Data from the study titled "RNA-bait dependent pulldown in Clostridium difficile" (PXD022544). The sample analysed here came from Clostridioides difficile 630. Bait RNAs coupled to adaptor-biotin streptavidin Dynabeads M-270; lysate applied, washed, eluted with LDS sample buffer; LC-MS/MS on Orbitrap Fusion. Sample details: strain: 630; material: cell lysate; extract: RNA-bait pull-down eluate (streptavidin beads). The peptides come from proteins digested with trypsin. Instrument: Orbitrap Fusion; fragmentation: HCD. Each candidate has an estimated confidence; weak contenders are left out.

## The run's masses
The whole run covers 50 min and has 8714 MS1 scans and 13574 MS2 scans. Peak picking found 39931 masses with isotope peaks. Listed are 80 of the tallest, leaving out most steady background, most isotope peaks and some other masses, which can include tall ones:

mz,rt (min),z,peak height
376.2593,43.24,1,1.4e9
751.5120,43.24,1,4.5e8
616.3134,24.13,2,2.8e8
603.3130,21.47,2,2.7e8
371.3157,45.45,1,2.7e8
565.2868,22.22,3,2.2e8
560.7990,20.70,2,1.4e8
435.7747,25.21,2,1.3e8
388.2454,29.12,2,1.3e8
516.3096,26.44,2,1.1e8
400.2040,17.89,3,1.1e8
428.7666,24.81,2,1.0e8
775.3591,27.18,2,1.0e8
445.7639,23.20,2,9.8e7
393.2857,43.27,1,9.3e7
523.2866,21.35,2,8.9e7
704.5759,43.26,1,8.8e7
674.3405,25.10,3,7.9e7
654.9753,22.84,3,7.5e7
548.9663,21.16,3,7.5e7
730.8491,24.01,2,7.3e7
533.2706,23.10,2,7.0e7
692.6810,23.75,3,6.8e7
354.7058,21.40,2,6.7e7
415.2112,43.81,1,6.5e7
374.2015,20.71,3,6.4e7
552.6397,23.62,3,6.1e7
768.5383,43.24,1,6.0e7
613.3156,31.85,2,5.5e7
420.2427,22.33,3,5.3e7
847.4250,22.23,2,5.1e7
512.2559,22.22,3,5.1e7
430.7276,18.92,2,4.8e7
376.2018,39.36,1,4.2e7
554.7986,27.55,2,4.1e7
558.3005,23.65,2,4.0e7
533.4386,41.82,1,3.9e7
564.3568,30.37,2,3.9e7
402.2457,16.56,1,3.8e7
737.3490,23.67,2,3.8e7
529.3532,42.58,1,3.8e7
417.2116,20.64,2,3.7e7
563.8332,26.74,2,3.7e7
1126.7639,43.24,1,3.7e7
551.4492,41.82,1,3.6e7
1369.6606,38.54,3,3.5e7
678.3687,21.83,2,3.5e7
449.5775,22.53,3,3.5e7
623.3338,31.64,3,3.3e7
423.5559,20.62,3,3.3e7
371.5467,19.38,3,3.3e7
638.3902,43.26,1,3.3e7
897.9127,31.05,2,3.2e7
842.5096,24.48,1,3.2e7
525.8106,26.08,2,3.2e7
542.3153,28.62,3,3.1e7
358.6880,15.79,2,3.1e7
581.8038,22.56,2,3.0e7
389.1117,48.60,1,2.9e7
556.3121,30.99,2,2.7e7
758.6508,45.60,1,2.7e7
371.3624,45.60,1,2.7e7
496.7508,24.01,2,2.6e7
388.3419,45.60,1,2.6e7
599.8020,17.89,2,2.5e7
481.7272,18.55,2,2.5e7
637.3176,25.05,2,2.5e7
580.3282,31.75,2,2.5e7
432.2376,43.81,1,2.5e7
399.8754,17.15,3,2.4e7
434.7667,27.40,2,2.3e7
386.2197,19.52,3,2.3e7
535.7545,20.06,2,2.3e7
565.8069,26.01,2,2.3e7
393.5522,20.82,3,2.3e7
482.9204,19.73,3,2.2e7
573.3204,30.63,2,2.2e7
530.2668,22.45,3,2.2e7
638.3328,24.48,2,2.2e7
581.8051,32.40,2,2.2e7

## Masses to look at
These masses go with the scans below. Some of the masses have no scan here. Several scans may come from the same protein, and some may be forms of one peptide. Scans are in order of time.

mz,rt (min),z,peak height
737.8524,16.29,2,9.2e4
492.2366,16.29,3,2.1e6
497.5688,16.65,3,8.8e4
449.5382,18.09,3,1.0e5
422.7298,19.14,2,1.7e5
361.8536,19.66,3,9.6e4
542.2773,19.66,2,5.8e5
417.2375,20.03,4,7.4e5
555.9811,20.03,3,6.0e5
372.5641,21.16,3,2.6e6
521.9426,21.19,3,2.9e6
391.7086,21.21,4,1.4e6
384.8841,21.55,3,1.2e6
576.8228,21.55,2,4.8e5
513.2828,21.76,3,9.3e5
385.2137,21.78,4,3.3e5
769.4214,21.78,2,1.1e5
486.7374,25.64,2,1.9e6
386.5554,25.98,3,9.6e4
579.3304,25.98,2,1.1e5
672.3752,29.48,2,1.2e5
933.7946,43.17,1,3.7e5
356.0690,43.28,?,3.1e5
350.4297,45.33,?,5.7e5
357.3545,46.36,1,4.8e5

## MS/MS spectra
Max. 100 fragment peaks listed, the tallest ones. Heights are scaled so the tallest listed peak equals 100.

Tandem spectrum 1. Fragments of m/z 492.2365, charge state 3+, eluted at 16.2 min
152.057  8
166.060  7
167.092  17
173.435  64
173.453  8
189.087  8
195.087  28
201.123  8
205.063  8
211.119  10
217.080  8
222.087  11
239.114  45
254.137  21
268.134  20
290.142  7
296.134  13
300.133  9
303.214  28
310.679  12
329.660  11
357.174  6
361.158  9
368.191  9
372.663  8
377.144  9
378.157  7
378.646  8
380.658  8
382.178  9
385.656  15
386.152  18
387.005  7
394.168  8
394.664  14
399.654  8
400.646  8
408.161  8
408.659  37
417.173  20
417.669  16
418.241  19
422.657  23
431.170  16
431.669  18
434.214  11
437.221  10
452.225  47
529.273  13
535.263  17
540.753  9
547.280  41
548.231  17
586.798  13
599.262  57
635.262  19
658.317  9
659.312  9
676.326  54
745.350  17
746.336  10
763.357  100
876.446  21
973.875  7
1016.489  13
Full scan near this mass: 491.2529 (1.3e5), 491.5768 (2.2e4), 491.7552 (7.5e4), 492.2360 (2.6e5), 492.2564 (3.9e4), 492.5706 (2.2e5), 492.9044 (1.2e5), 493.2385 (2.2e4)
Suggested sequence: THGVGM(+15.99)ISEEDRK - very high
Protein: Methionine aminopeptidase (map1, Q18CI4)
Assignments: 167.092 is internal HG-CO, 189.087 is internal SE-CO, 195.087 is internal HG, 201.123 is internal IS, 205.063 is internal GM(+15.99), 211.119 is a2, 217.080 is internal SE, 239.114 is b2, 296.134 is b3, 300.133 is b6 2+, 303.214 is y2, 329.660 is y5-H2O 2+, 382.178 is y6 2+, 418.241 is y3, 434.214 is b5-H2O, 452.225 is b5, 529.273 is y4-H2O, 535.263 is b6-CH4SO, 540.753 is y9 2+, 547.280 is y4, 599.262 is b6, 658.317 is y5-H2O, 676.326 is y5, 745.350 is y6-H2O, 746.336 is y6-NH3, 763.357 is y6, 876.446 is y7

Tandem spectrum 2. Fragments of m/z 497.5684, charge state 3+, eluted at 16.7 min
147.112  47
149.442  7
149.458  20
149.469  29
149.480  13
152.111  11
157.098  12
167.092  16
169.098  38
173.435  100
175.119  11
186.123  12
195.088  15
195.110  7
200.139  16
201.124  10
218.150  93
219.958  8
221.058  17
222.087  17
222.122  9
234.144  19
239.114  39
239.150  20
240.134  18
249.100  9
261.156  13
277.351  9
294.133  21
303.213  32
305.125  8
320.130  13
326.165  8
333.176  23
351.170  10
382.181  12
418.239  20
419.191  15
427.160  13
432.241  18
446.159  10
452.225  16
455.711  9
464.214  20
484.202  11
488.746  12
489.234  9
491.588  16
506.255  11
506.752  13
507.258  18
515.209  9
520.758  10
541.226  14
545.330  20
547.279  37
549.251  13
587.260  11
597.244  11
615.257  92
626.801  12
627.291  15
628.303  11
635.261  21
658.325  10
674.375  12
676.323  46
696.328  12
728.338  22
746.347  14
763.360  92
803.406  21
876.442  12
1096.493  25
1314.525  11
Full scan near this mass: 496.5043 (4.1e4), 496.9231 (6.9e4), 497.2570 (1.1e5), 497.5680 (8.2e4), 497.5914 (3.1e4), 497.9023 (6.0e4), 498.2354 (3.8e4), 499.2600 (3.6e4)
Against scan 1, this peptide measures about 16.00 Da heavier. Shared peaks include that scan's b5, y2, y3, y4, y5, y6, y6 2+ and y7. Moved by the same mass: that scan's b6 to 615.257.
Suggested sequence: THGVGM(+31.99)ISEEDRK - high
Protein: Methionine aminopeptidase (map1, Q18CI4)
Assignments: 147.112 is y1, 152.111 is y2 2+, 239.114 is b2, 303.213 is y2, 320.130 is internal VGM(+31.99), 382.181 is y6 2+, 418.239 is y3, 452.225 is b5, 547.279 is y4, 587.260 is a6, 597.244 is b6-H2O, 615.257 is b6, 626.801 is y11 2+, 676.323 is y5, 728.338 is b7, 763.360 is y6, 876.442 is y7, 1096.493 is y9

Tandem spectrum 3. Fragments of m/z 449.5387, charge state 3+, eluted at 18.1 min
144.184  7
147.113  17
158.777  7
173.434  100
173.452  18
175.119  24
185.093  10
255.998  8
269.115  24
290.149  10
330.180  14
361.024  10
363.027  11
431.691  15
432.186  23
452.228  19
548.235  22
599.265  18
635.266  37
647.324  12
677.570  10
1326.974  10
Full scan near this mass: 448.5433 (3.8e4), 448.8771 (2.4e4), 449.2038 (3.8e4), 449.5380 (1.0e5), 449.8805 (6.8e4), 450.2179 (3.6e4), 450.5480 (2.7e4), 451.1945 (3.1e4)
Compared with scan 1, the neutral mass is about 128.09 Da lighter. Recurring here: scan 1's b5 and b6. Moved by the same mass: that scan's y2 to 175.119 (y1 here), y3 to 290.149 (y2 here), y5 to 548.235 (y4 here), y6 to 635.266 (y5 here).
Suggested sequence: THGVGM(+15.99)ISEEDR - very high
Protein: Methionine aminopeptidase (map1, Q18CI4)
Assignments: 175.119 is y1, 290.149 is y2, 452.228 is b5, 548.235 is y4, 599.265 is b6, 635.266 is y5

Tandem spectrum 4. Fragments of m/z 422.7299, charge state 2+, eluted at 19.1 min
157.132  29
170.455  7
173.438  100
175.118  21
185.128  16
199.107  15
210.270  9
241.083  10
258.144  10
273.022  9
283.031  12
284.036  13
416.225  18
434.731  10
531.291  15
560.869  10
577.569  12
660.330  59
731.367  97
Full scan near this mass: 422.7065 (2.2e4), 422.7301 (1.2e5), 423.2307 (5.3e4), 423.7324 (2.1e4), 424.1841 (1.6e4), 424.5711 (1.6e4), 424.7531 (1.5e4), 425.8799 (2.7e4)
Suggested sequence: IAEENIR - high
Protein: Methionine aminopeptidase (map1, Q18CI4)
Assignments: 157.132 is a2, 175.118 is y1, 185.128 is b2, 531.291 is y4, 660.330 is y5, 731.367 is y6

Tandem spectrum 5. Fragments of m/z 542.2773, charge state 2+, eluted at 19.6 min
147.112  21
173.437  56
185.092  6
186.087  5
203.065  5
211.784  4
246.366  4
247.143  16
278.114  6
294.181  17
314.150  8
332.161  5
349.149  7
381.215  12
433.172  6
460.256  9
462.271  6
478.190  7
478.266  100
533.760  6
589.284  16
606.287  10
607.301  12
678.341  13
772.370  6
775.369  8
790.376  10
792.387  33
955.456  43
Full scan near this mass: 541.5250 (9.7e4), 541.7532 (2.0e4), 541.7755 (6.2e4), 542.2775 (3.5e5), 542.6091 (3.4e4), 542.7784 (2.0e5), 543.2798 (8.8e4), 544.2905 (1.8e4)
Suggested sequence: KYNAEPSFK - very high
Protein: Methionine aminopeptidase (map1, Q18CI4)
Assignments: 147.112 is y1, 185.092 is internal PS, 186.087 is internal NA, 278.114 is internal YN, 294.181 is y2, 314.150 is internal PSF-H2O, 332.161 is internal PSF, 349.149 is internal YNA, 381.215 is y3, 460.256 is y4-H2O, 478.190 is internal YNAE, 478.266 is y4, 533.760 is precursor-NH3 2+, 606.287 is b5, 607.301 is y5, 678.341 is y6, 772.370 is b7-H2O, 775.369 is y7-NH3, 790.376 is b7, 792.387 is y7, 955.456 is y8

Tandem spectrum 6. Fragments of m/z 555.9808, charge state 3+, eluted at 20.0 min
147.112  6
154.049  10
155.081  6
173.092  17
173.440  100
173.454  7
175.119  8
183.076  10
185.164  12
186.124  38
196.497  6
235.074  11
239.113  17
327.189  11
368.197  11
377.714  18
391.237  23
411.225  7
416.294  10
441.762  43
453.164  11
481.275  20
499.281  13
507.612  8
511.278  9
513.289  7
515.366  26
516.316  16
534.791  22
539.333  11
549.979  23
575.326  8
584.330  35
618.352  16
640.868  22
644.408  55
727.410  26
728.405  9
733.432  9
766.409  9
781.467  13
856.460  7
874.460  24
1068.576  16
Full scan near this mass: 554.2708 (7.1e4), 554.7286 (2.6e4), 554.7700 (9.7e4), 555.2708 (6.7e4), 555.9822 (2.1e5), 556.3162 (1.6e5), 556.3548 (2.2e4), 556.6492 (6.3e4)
Suggested sequence: EAGKIVADTHEVLRK - very high
Protein: Methionine aminopeptidase (map1, Q18CI4)
Assignments: 147.112 is y1, 173.092 is a2, 183.076 is b2-H2O, 186.124 is internal GK, 239.113 is internal TH, 368.197 is b4-H2O, 391.237 is y6 2+, 416.294 is y3, 441.762 is y7 2+, 481.275 is b5-H2O, 499.281 is b5, 515.366 is y4, 534.791 is y9 2+, 549.979 is precursor-H2O 3+, 575.326 is y10-H2O 2+, 584.330 is y10 2+, 640.868 is y11 2+, 644.408 is y5, 733.432 is y13 2+, 766.409 is b8-H2O, 781.467 is y6, 1068.576 is y9

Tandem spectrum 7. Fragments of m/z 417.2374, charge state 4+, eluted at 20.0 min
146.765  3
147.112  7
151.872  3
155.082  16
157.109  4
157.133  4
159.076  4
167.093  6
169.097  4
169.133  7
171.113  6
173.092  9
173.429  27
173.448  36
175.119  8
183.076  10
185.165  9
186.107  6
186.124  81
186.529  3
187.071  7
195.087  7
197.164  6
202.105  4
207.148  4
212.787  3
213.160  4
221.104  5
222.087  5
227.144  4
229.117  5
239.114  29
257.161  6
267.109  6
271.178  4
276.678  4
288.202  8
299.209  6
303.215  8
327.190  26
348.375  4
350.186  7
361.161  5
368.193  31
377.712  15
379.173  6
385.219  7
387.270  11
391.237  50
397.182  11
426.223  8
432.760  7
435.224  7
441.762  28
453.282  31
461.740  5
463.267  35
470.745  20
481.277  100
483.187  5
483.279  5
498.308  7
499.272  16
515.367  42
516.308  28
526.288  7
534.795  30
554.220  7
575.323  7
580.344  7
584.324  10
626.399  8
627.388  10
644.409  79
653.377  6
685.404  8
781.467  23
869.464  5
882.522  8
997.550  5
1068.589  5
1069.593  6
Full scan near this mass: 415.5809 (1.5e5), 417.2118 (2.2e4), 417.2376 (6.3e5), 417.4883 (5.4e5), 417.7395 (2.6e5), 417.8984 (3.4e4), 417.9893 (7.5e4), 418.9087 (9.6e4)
The same neutral mass as scan 6, at another charge and at about the same time. The peaks in common include scan 6's y4, y5, y6, y6 2+, y7 2+, y9, y9 2+ and y10 2+.
Suggested sequence: EAGKIVADTHEVLRK - very high
Protein: Methionine aminopeptidase (map1, Q18CI4)
Assignments: 147.112 is y1, 159.076 is internal AD-CO, 171.113 is internal VA, 173.092 is a2, 183.076 is b2-H2O, 185.165 is internal IV-CO, 186.124 is internal GK, 187.071 is internal AD, 213.160 is internal IV, 221.104 is internal TH-H2O, 229.117 is internal EV, 239.114 is internal TH, 257.161 is internal AGK, 267.109 is internal HE, 299.209 is internal GKI, 303.215 is y2, 368.193 is b4-H2O, 391.237 is y6 2+, 432.760 is y7-H2O 2+, 441.762 is y7 2+, 481.277 is b5-H2O, 483.187 is internal DTHE, 498.308 is internal EVLR, 499.272 is y8 2+, 515.367 is y4, 526.288 is y9-NH3 2+, 534.795 is y9 2+, 575.323 is y10-H2O 2+, 580.344 is b6-H2O, 584.324 is y10 2+, 626.399 is y5-H2O, 627.388 is y5-NH3, 644.409 is y5, 781.467 is y6, 882.522 is y7, 997.550 is y8, 1068.589 is y9, 1069.593 is y9 M+1

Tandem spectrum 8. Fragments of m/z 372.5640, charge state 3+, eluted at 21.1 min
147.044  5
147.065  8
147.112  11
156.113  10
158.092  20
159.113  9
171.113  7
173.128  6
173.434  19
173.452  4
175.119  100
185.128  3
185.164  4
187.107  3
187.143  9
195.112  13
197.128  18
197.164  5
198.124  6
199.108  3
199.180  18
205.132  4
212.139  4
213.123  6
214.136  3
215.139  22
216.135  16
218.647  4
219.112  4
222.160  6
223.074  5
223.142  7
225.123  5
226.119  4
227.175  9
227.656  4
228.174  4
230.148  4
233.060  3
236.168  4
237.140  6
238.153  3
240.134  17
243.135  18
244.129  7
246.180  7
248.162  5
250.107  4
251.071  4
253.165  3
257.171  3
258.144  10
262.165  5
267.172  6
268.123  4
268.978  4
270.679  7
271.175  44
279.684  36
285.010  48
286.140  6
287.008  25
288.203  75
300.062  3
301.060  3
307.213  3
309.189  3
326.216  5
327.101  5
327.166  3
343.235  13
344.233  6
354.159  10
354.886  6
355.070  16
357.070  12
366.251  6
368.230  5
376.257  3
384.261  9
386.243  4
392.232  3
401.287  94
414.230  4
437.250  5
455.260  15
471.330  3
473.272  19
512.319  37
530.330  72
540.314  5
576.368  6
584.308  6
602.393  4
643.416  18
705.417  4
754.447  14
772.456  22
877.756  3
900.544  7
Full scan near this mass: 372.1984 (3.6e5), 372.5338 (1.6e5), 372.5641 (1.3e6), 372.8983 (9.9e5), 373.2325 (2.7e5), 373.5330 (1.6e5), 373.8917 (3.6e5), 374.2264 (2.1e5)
Suggested sequence: SKKEIELLR - very high
Protein: Methionine aminopeptidase (map1, Q18CI4)
Assignments: 158.092 is y1-NH3, 175.119 is y1, 198.124 is b2-H2O, 199.108 is b2-NH3, 199.180 is internal LL-CO, 215.139 is internal EI-CO, 216.135 is b2, 225.123 is internal EI-H2O, 227.175 is internal LL, 230.148 is internal KE-CO, 237.140 is b4 2+, 240.134 is internal KE-H2O, 243.135 is internal EI, 258.144 is internal KE, 271.175 is y2-NH3, 288.203 is y2, 326.216 is b3-H2O, 344.233 is b3, 368.230 is internal KKE-H2O, 384.261 is y3-NH3, 386.243 is internal KKE, 401.287 is y3, 455.260 is b4-H2O, 473.272 is b4, 512.319 is y4-H2O, 530.330 is y4, 643.416 is y5, 754.447 is y6-H2O, 772.456 is y6, 900.544 is y7

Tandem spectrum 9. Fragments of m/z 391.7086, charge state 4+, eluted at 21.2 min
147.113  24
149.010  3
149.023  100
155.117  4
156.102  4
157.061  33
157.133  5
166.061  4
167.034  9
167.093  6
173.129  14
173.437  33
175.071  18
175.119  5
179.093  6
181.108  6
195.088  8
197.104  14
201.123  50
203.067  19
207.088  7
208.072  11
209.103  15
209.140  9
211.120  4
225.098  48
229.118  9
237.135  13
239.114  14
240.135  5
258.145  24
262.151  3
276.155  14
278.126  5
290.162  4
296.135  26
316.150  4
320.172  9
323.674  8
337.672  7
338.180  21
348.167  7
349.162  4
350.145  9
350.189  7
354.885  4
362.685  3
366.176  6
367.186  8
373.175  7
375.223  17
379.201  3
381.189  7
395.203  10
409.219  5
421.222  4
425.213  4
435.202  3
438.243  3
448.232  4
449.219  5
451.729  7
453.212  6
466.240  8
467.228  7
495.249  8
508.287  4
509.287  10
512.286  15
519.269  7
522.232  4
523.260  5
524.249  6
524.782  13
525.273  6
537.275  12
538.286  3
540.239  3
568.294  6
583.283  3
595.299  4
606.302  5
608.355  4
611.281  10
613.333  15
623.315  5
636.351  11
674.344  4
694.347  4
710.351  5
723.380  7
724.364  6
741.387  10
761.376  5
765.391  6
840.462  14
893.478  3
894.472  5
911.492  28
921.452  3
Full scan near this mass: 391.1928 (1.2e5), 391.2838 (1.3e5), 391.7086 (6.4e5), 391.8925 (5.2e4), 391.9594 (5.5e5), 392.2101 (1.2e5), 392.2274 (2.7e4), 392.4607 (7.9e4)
Suggested sequence: LSDISHAVQTHVEK - very high
Protein: Methionine aminopeptidase (map1, Q18CI4)
Assignments: 147.113 is y1, 173.129 is a2, 201.123 is b2, 258.145 is y2-H2O, 276.155 is y2, 278.126 is internal SHA-H2O, 296.135 is internal SHA, 316.150 is b3, 320.172 is internal ISH-H2O, 338.180 is internal ISH, 348.167 is internal HVE-H2O, 350.189 is y9 3+, 362.685 is b7 2+, 366.176 is internal HVE, 375.223 is y3, 379.201 is y10 3+, 395.203 is internal SHAV, 409.219 is internal ISHA, 453.212 is internal DISH, 466.240 is internal VQTH, 467.228 is internal THVE, 495.249 is y4-NH3, 512.286 is y4, 524.782 is y9 2+, 568.294 is y10 2+, 595.299 is b11 2+, 613.333 is y5, 723.380 is y6-H2O, 724.364 is b7, 741.387 is y6, 840.462 is y7, 893.478 is y8-H2O, 894.472 is y8-NH3, 911.492 is y8

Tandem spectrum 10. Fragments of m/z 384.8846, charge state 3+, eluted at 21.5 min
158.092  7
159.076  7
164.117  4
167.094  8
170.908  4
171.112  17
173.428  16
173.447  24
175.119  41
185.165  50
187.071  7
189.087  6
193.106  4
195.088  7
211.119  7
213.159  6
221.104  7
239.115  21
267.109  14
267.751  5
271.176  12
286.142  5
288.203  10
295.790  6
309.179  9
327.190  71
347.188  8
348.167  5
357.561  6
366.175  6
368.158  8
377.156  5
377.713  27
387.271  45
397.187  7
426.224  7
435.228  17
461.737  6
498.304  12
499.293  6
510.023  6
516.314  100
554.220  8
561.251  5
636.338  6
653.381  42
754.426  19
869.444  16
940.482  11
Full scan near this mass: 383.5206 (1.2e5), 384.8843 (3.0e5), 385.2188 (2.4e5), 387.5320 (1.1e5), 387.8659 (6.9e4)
Suggested sequence: IVADTHEVLR - very high
Protein: Methionine aminopeptidase (map1, Q18CI4)
Assignments: 158.092 is y1-NH3, 159.076 is internal AD-CO, 171.112 is internal VA, 175.119 is y1, 185.165 is a2, 187.071 is internal AD, 211.119 is internal TH-CO, 213.159 is b2, 221.104 is internal TH-H2O, 239.115 is internal TH, 267.109 is internal HE, 271.176 is y2-NH3, 286.142 is internal VAD, 288.203 is y2, 327.190 is y5 2+, 347.188 is y9 3+, 348.167 is internal HEV-H2O, 366.175 is internal HEV, 368.158 is internal THE, 377.713 is y6 2+, 387.271 is y3, 426.224 is y7-H2O 2+, 435.228 is y7 2+, 461.737 is y8-H2O 2+, 498.304 is y4-H2O, 499.293 is y4-NH3, 516.314 is y4, 754.426 is y6, 869.444 is y7, 940.482 is y8

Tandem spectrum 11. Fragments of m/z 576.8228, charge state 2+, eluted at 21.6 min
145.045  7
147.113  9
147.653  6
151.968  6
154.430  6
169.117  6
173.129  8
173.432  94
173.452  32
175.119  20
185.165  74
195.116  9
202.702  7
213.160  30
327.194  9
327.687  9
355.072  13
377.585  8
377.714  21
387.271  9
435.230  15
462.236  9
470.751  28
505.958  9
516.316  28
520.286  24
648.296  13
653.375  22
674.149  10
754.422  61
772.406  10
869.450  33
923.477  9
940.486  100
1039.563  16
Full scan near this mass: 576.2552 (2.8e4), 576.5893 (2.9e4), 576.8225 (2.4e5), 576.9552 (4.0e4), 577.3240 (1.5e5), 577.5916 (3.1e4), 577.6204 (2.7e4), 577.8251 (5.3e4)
The same neutral mass as scan 10, in a different charge state and at about the same time. The peaks in common include scan 10's y3, y4, y5 2+, y6, y6 2+, y7, y7 2+ and y8.
Suggested sequence: IVADTHEVLR - very high
Protein: Methionine aminopeptidase (map1, Q18CI4)
Assignments: 175.119 is y1, 185.165 is a2, 213.160 is b2, 327.194 is y5 2+, 377.714 is y6 2+, 387.271 is y3, 435.230 is y7 2+, 462.236 is y8-NH3 2+, 470.751 is y8 2+, 516.316 is y4, 520.286 is y9 2+, 653.375 is y5, 754.422 is y6, 869.450 is y7, 940.486 is y8, 1039.563 is y9

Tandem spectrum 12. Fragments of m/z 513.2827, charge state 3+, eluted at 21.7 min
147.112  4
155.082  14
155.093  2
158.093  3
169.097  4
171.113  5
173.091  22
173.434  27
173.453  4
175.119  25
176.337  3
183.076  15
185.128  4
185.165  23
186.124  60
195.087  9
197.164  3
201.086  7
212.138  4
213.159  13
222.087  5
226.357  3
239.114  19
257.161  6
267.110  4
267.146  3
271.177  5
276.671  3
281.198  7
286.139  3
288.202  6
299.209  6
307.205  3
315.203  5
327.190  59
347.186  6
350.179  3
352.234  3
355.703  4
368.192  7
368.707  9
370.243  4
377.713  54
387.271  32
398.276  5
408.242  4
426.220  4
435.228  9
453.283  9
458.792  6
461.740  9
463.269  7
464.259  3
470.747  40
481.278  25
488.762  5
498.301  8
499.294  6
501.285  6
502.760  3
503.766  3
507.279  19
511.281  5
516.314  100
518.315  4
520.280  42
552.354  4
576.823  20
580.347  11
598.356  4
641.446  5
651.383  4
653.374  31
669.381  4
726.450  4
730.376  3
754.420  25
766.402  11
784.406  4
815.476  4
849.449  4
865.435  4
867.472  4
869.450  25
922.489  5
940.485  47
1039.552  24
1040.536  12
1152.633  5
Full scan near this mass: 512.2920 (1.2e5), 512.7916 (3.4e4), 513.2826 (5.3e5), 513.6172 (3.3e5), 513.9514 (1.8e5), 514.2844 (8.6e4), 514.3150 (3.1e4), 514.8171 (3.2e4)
Compared with scan 7, this peptide measures about 128.09 Da lighter. Moved by the same mass, divided by the ion's charge: that scan's y2 to 175.119 (y1 here), y4 to 387.271 (y3 here), y5 to 516.314 (y4 here), y6 to 653.374 (y5 here), y6 2+ to 327.190 (y5 2+ here).
Suggested sequence: EAGKIVADTHEVLR - very high
Protein: Methionine aminopeptidase (map1, Q18CI4)
Assignments: 158.093 is y1-NH3, 171.113 is internal VA, 173.091 is a2, 175.119 is y1, 183.076 is b2-H2O, 185.165 is internal IV-CO, 186.124 is internal GK, 201.086 is b2, 213.159 is internal IV, 239.114 is internal TH, 257.161 is internal AGK, 267.110 is internal HE, 271.177 is y2-NH3, 286.139 is internal VAD, 288.202 is y2, 299.209 is internal GKI, 327.190 is y5 2+, 368.192 is b4-H2O, 368.707 is y6-H2O 2+, 370.243 is y3-NH3, 377.713 is y6 2+, 387.271 is y3, 398.276 is internal GKIV, 426.220 is y7-H2O 2+, 435.228 is y7 2+, 461.740 is y8-H2O 2+, 470.747 is y8 2+, 481.278 is b5-H2O, 498.301 is y4-H2O, 502.760 is b10-H2O 2+, 507.279 is precursor-H2O 3+, 516.314 is y4, 520.280 is y9 2+, 576.823 is y10 2+, 580.347 is b6-H2O, 598.356 is b6, 651.383 is b7-H2O, 653.374 is y5, 754.420 is y6, 766.402 is b8-H2O, 869.450 is y7, 940.485 is y8, 1039.552 is y9, 1152.633 is y10

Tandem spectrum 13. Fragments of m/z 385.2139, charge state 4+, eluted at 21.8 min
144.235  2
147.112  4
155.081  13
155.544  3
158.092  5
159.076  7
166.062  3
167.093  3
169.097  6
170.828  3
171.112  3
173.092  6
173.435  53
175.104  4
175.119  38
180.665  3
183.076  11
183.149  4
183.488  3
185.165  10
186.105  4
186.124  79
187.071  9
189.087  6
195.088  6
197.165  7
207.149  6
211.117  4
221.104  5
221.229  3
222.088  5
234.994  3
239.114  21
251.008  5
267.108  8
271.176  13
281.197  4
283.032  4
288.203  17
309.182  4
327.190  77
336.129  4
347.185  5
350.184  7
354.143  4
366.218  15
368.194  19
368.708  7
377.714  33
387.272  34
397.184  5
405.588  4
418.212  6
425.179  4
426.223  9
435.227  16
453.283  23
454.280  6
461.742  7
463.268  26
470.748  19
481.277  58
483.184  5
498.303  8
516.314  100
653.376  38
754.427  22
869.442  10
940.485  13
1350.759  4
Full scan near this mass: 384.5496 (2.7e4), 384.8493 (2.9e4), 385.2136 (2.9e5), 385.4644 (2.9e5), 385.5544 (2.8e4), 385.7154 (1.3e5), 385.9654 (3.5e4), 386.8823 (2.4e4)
The same neutral mass as scan 12, at another charge and at about the same time. Recurring here: scan 12's y5, y5 2+, y6, y6 2+, y7, y7 2+, y8 and y8 2+.
Suggested sequence: EAGKIVADTHEVLR - very high
Protein: Methionine aminopeptidase (map1, Q18CI4)
Assignments: 158.092 is y1-NH3, 159.076 is internal AD-CO, 171.112 is internal VA, 173.092 is a2, 175.119 is y1, 183.076 is b2-H2O, 186.124 is internal GK, 187.071 is internal AD, 211.117 is internal TH-CO, 221.104 is internal TH-H2O, 239.114 is internal TH, 267.108 is internal HE, 271.176 is y2-NH3, 288.203 is y2, 327.190 is y5 2+, 336.129 is internal DTH-H2O, 347.185 is y9 3+, 354.143 is internal DTH, 368.194 is b4-H2O, 368.708 is y6-H2O 2+, 377.714 is y6 2+, 387.272 is y3, 425.179 is internal ADTH, 426.223 is y7-H2O 2+, 435.227 is y7 2+, 461.742 is y8-H2O 2+, 470.748 is y8 2+, 481.277 is b5-H2O, 483.184 is internal DTHE, 498.303 is y4-H2O, 516.314 is y4, 653.376 is y5, 754.427 is y6, 869.442 is y7, 940.485 is y8

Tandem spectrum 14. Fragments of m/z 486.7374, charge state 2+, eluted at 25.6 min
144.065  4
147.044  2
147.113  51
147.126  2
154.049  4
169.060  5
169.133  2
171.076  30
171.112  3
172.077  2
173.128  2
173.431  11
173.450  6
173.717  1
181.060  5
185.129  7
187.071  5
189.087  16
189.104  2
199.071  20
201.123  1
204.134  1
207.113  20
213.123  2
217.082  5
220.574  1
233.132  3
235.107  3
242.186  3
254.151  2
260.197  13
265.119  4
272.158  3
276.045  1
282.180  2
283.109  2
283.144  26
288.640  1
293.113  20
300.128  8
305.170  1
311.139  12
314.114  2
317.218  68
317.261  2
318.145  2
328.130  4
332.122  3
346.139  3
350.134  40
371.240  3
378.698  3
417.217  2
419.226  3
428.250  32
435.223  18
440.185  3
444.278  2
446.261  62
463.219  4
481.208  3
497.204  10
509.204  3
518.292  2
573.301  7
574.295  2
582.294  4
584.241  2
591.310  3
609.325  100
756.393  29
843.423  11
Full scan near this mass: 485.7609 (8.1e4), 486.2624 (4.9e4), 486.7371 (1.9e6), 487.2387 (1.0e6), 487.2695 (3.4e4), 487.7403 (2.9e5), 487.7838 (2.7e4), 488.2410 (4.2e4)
Suggested sequence: ESFYEGIK - very high
Protein: Methionine aminopeptidase (map1, Q18CI4)
Assignments: 147.113 is y1, 169.060 is internal EG-H2O, 171.112 is internal GI, 187.071 is internal EG, 189.087 is a2, 199.071 is b2-H2O, 207.113 is internal SF-CO, 217.082 is b2, 235.107 is internal SF, 242.186 is y2-H2O, 260.197 is y2, 265.119 is internal YE-CO, 283.144 is internal FY-CO, 293.113 is internal YE, 311.139 is internal FY, 317.218 is y3, 332.122 is internal YEG-H2O, 346.139 is b3-H2O, 350.134 is internal YEG, 378.698 is y6 2+, 428.250 is y4-H2O, 440.185 is internal FYE, 446.261 is y4, 463.219 is internal YEGI, 497.204 is internal FYEG, 509.204 is b4-H2O, 591.310 is y5-H2O, 609.325 is y5, 756.393 is y6, 843.423 is y7

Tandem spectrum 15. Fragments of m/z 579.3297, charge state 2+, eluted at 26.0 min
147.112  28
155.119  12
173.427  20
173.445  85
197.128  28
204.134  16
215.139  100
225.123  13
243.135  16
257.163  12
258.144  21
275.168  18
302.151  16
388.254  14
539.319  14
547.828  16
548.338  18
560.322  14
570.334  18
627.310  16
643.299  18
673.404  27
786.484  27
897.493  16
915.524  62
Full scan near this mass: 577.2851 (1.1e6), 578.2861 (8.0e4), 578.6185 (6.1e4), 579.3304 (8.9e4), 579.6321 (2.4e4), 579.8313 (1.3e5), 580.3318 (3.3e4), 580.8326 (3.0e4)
Suggested sequence: EIELLREAGK - very high
Protein: Methionine aminopeptidase (map1, Q18CI4)
Assignments: 147.112 is y1, 204.134 is y2, 215.139 is a2, 225.123 is b2-H2O, 243.135 is b2, 257.163 is y3-H2O, 258.144 is y3-NH3, 275.168 is y3, 560.322 is y5, 570.334 is precursor-H2O 2+, 673.404 is y6, 786.484 is y7, 915.524 is y8

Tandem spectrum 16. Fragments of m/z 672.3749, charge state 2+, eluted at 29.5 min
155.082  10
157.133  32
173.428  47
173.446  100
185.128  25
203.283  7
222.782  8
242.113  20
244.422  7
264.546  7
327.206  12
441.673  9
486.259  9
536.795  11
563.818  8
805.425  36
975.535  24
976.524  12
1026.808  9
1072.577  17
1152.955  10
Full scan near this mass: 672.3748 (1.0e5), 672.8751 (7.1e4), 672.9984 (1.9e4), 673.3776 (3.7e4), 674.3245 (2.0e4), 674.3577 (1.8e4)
Suggested sequence: AISPGISTLELDK - high
Protein: Methionine aminopeptidase (map1, Q18CI4)
Assignments: 157.133 is a2, 185.128 is b2, 242.113 is internal SPG, 486.259 is y4-H2O, 536.795 is y10 2+, 805.425 is y7, 975.535 is y9, 1072.577 is y10

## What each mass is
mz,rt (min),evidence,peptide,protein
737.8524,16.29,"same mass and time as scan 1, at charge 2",THGVGM(+15.99)ISEEDRK,map1
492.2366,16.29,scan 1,THGVGM(+15.99)ISEEDRK,map1
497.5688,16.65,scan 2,THGVGM(+31.99)ISEEDRK,map1
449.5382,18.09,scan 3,THGVGM(+15.99)ISEEDR,map1
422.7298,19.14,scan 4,IAEENIR,map1
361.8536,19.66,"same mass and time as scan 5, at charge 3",KYNAEPSFK,map1
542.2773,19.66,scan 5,KYNAEPSFK,map1
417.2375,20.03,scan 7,EAGKIVADTHEVLRK,map1
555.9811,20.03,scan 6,EAGKIVADTHEVLRK,map1
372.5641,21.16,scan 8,SKKEIELLR,map1
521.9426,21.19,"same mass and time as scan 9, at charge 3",LSDISHAVQTHVEK,map1
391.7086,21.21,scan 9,LSDISHAVQTHVEK,map1
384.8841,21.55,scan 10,IVADTHEVLR,map1
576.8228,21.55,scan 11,IVADTHEVLR,map1
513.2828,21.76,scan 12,EAGKIVADTHEVLR,map1
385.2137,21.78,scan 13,EAGKIVADTHEVLR,map1
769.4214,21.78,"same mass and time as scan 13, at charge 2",EAGKIVADTHEVLR,map1
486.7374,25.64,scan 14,ESFYEGIK,map1
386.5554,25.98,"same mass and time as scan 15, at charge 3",EIELLREAGK,map1
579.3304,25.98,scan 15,EIELLREAGK,map1
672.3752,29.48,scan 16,AISPGISTLELDK,map1
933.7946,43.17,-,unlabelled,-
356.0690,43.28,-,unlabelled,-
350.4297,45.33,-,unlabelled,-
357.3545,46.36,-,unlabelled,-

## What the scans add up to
- Scans 1, 2, 3, 4, 5, 6, 7, 8, 9, 10, 11, 12, 13, 14, 15 and 16: 12 peptides of Methionine aminopeptidase (map1, Q18CI4). These scans cover residues 6-58, 109-121, 128-135 and 143-156 of its 248 residues.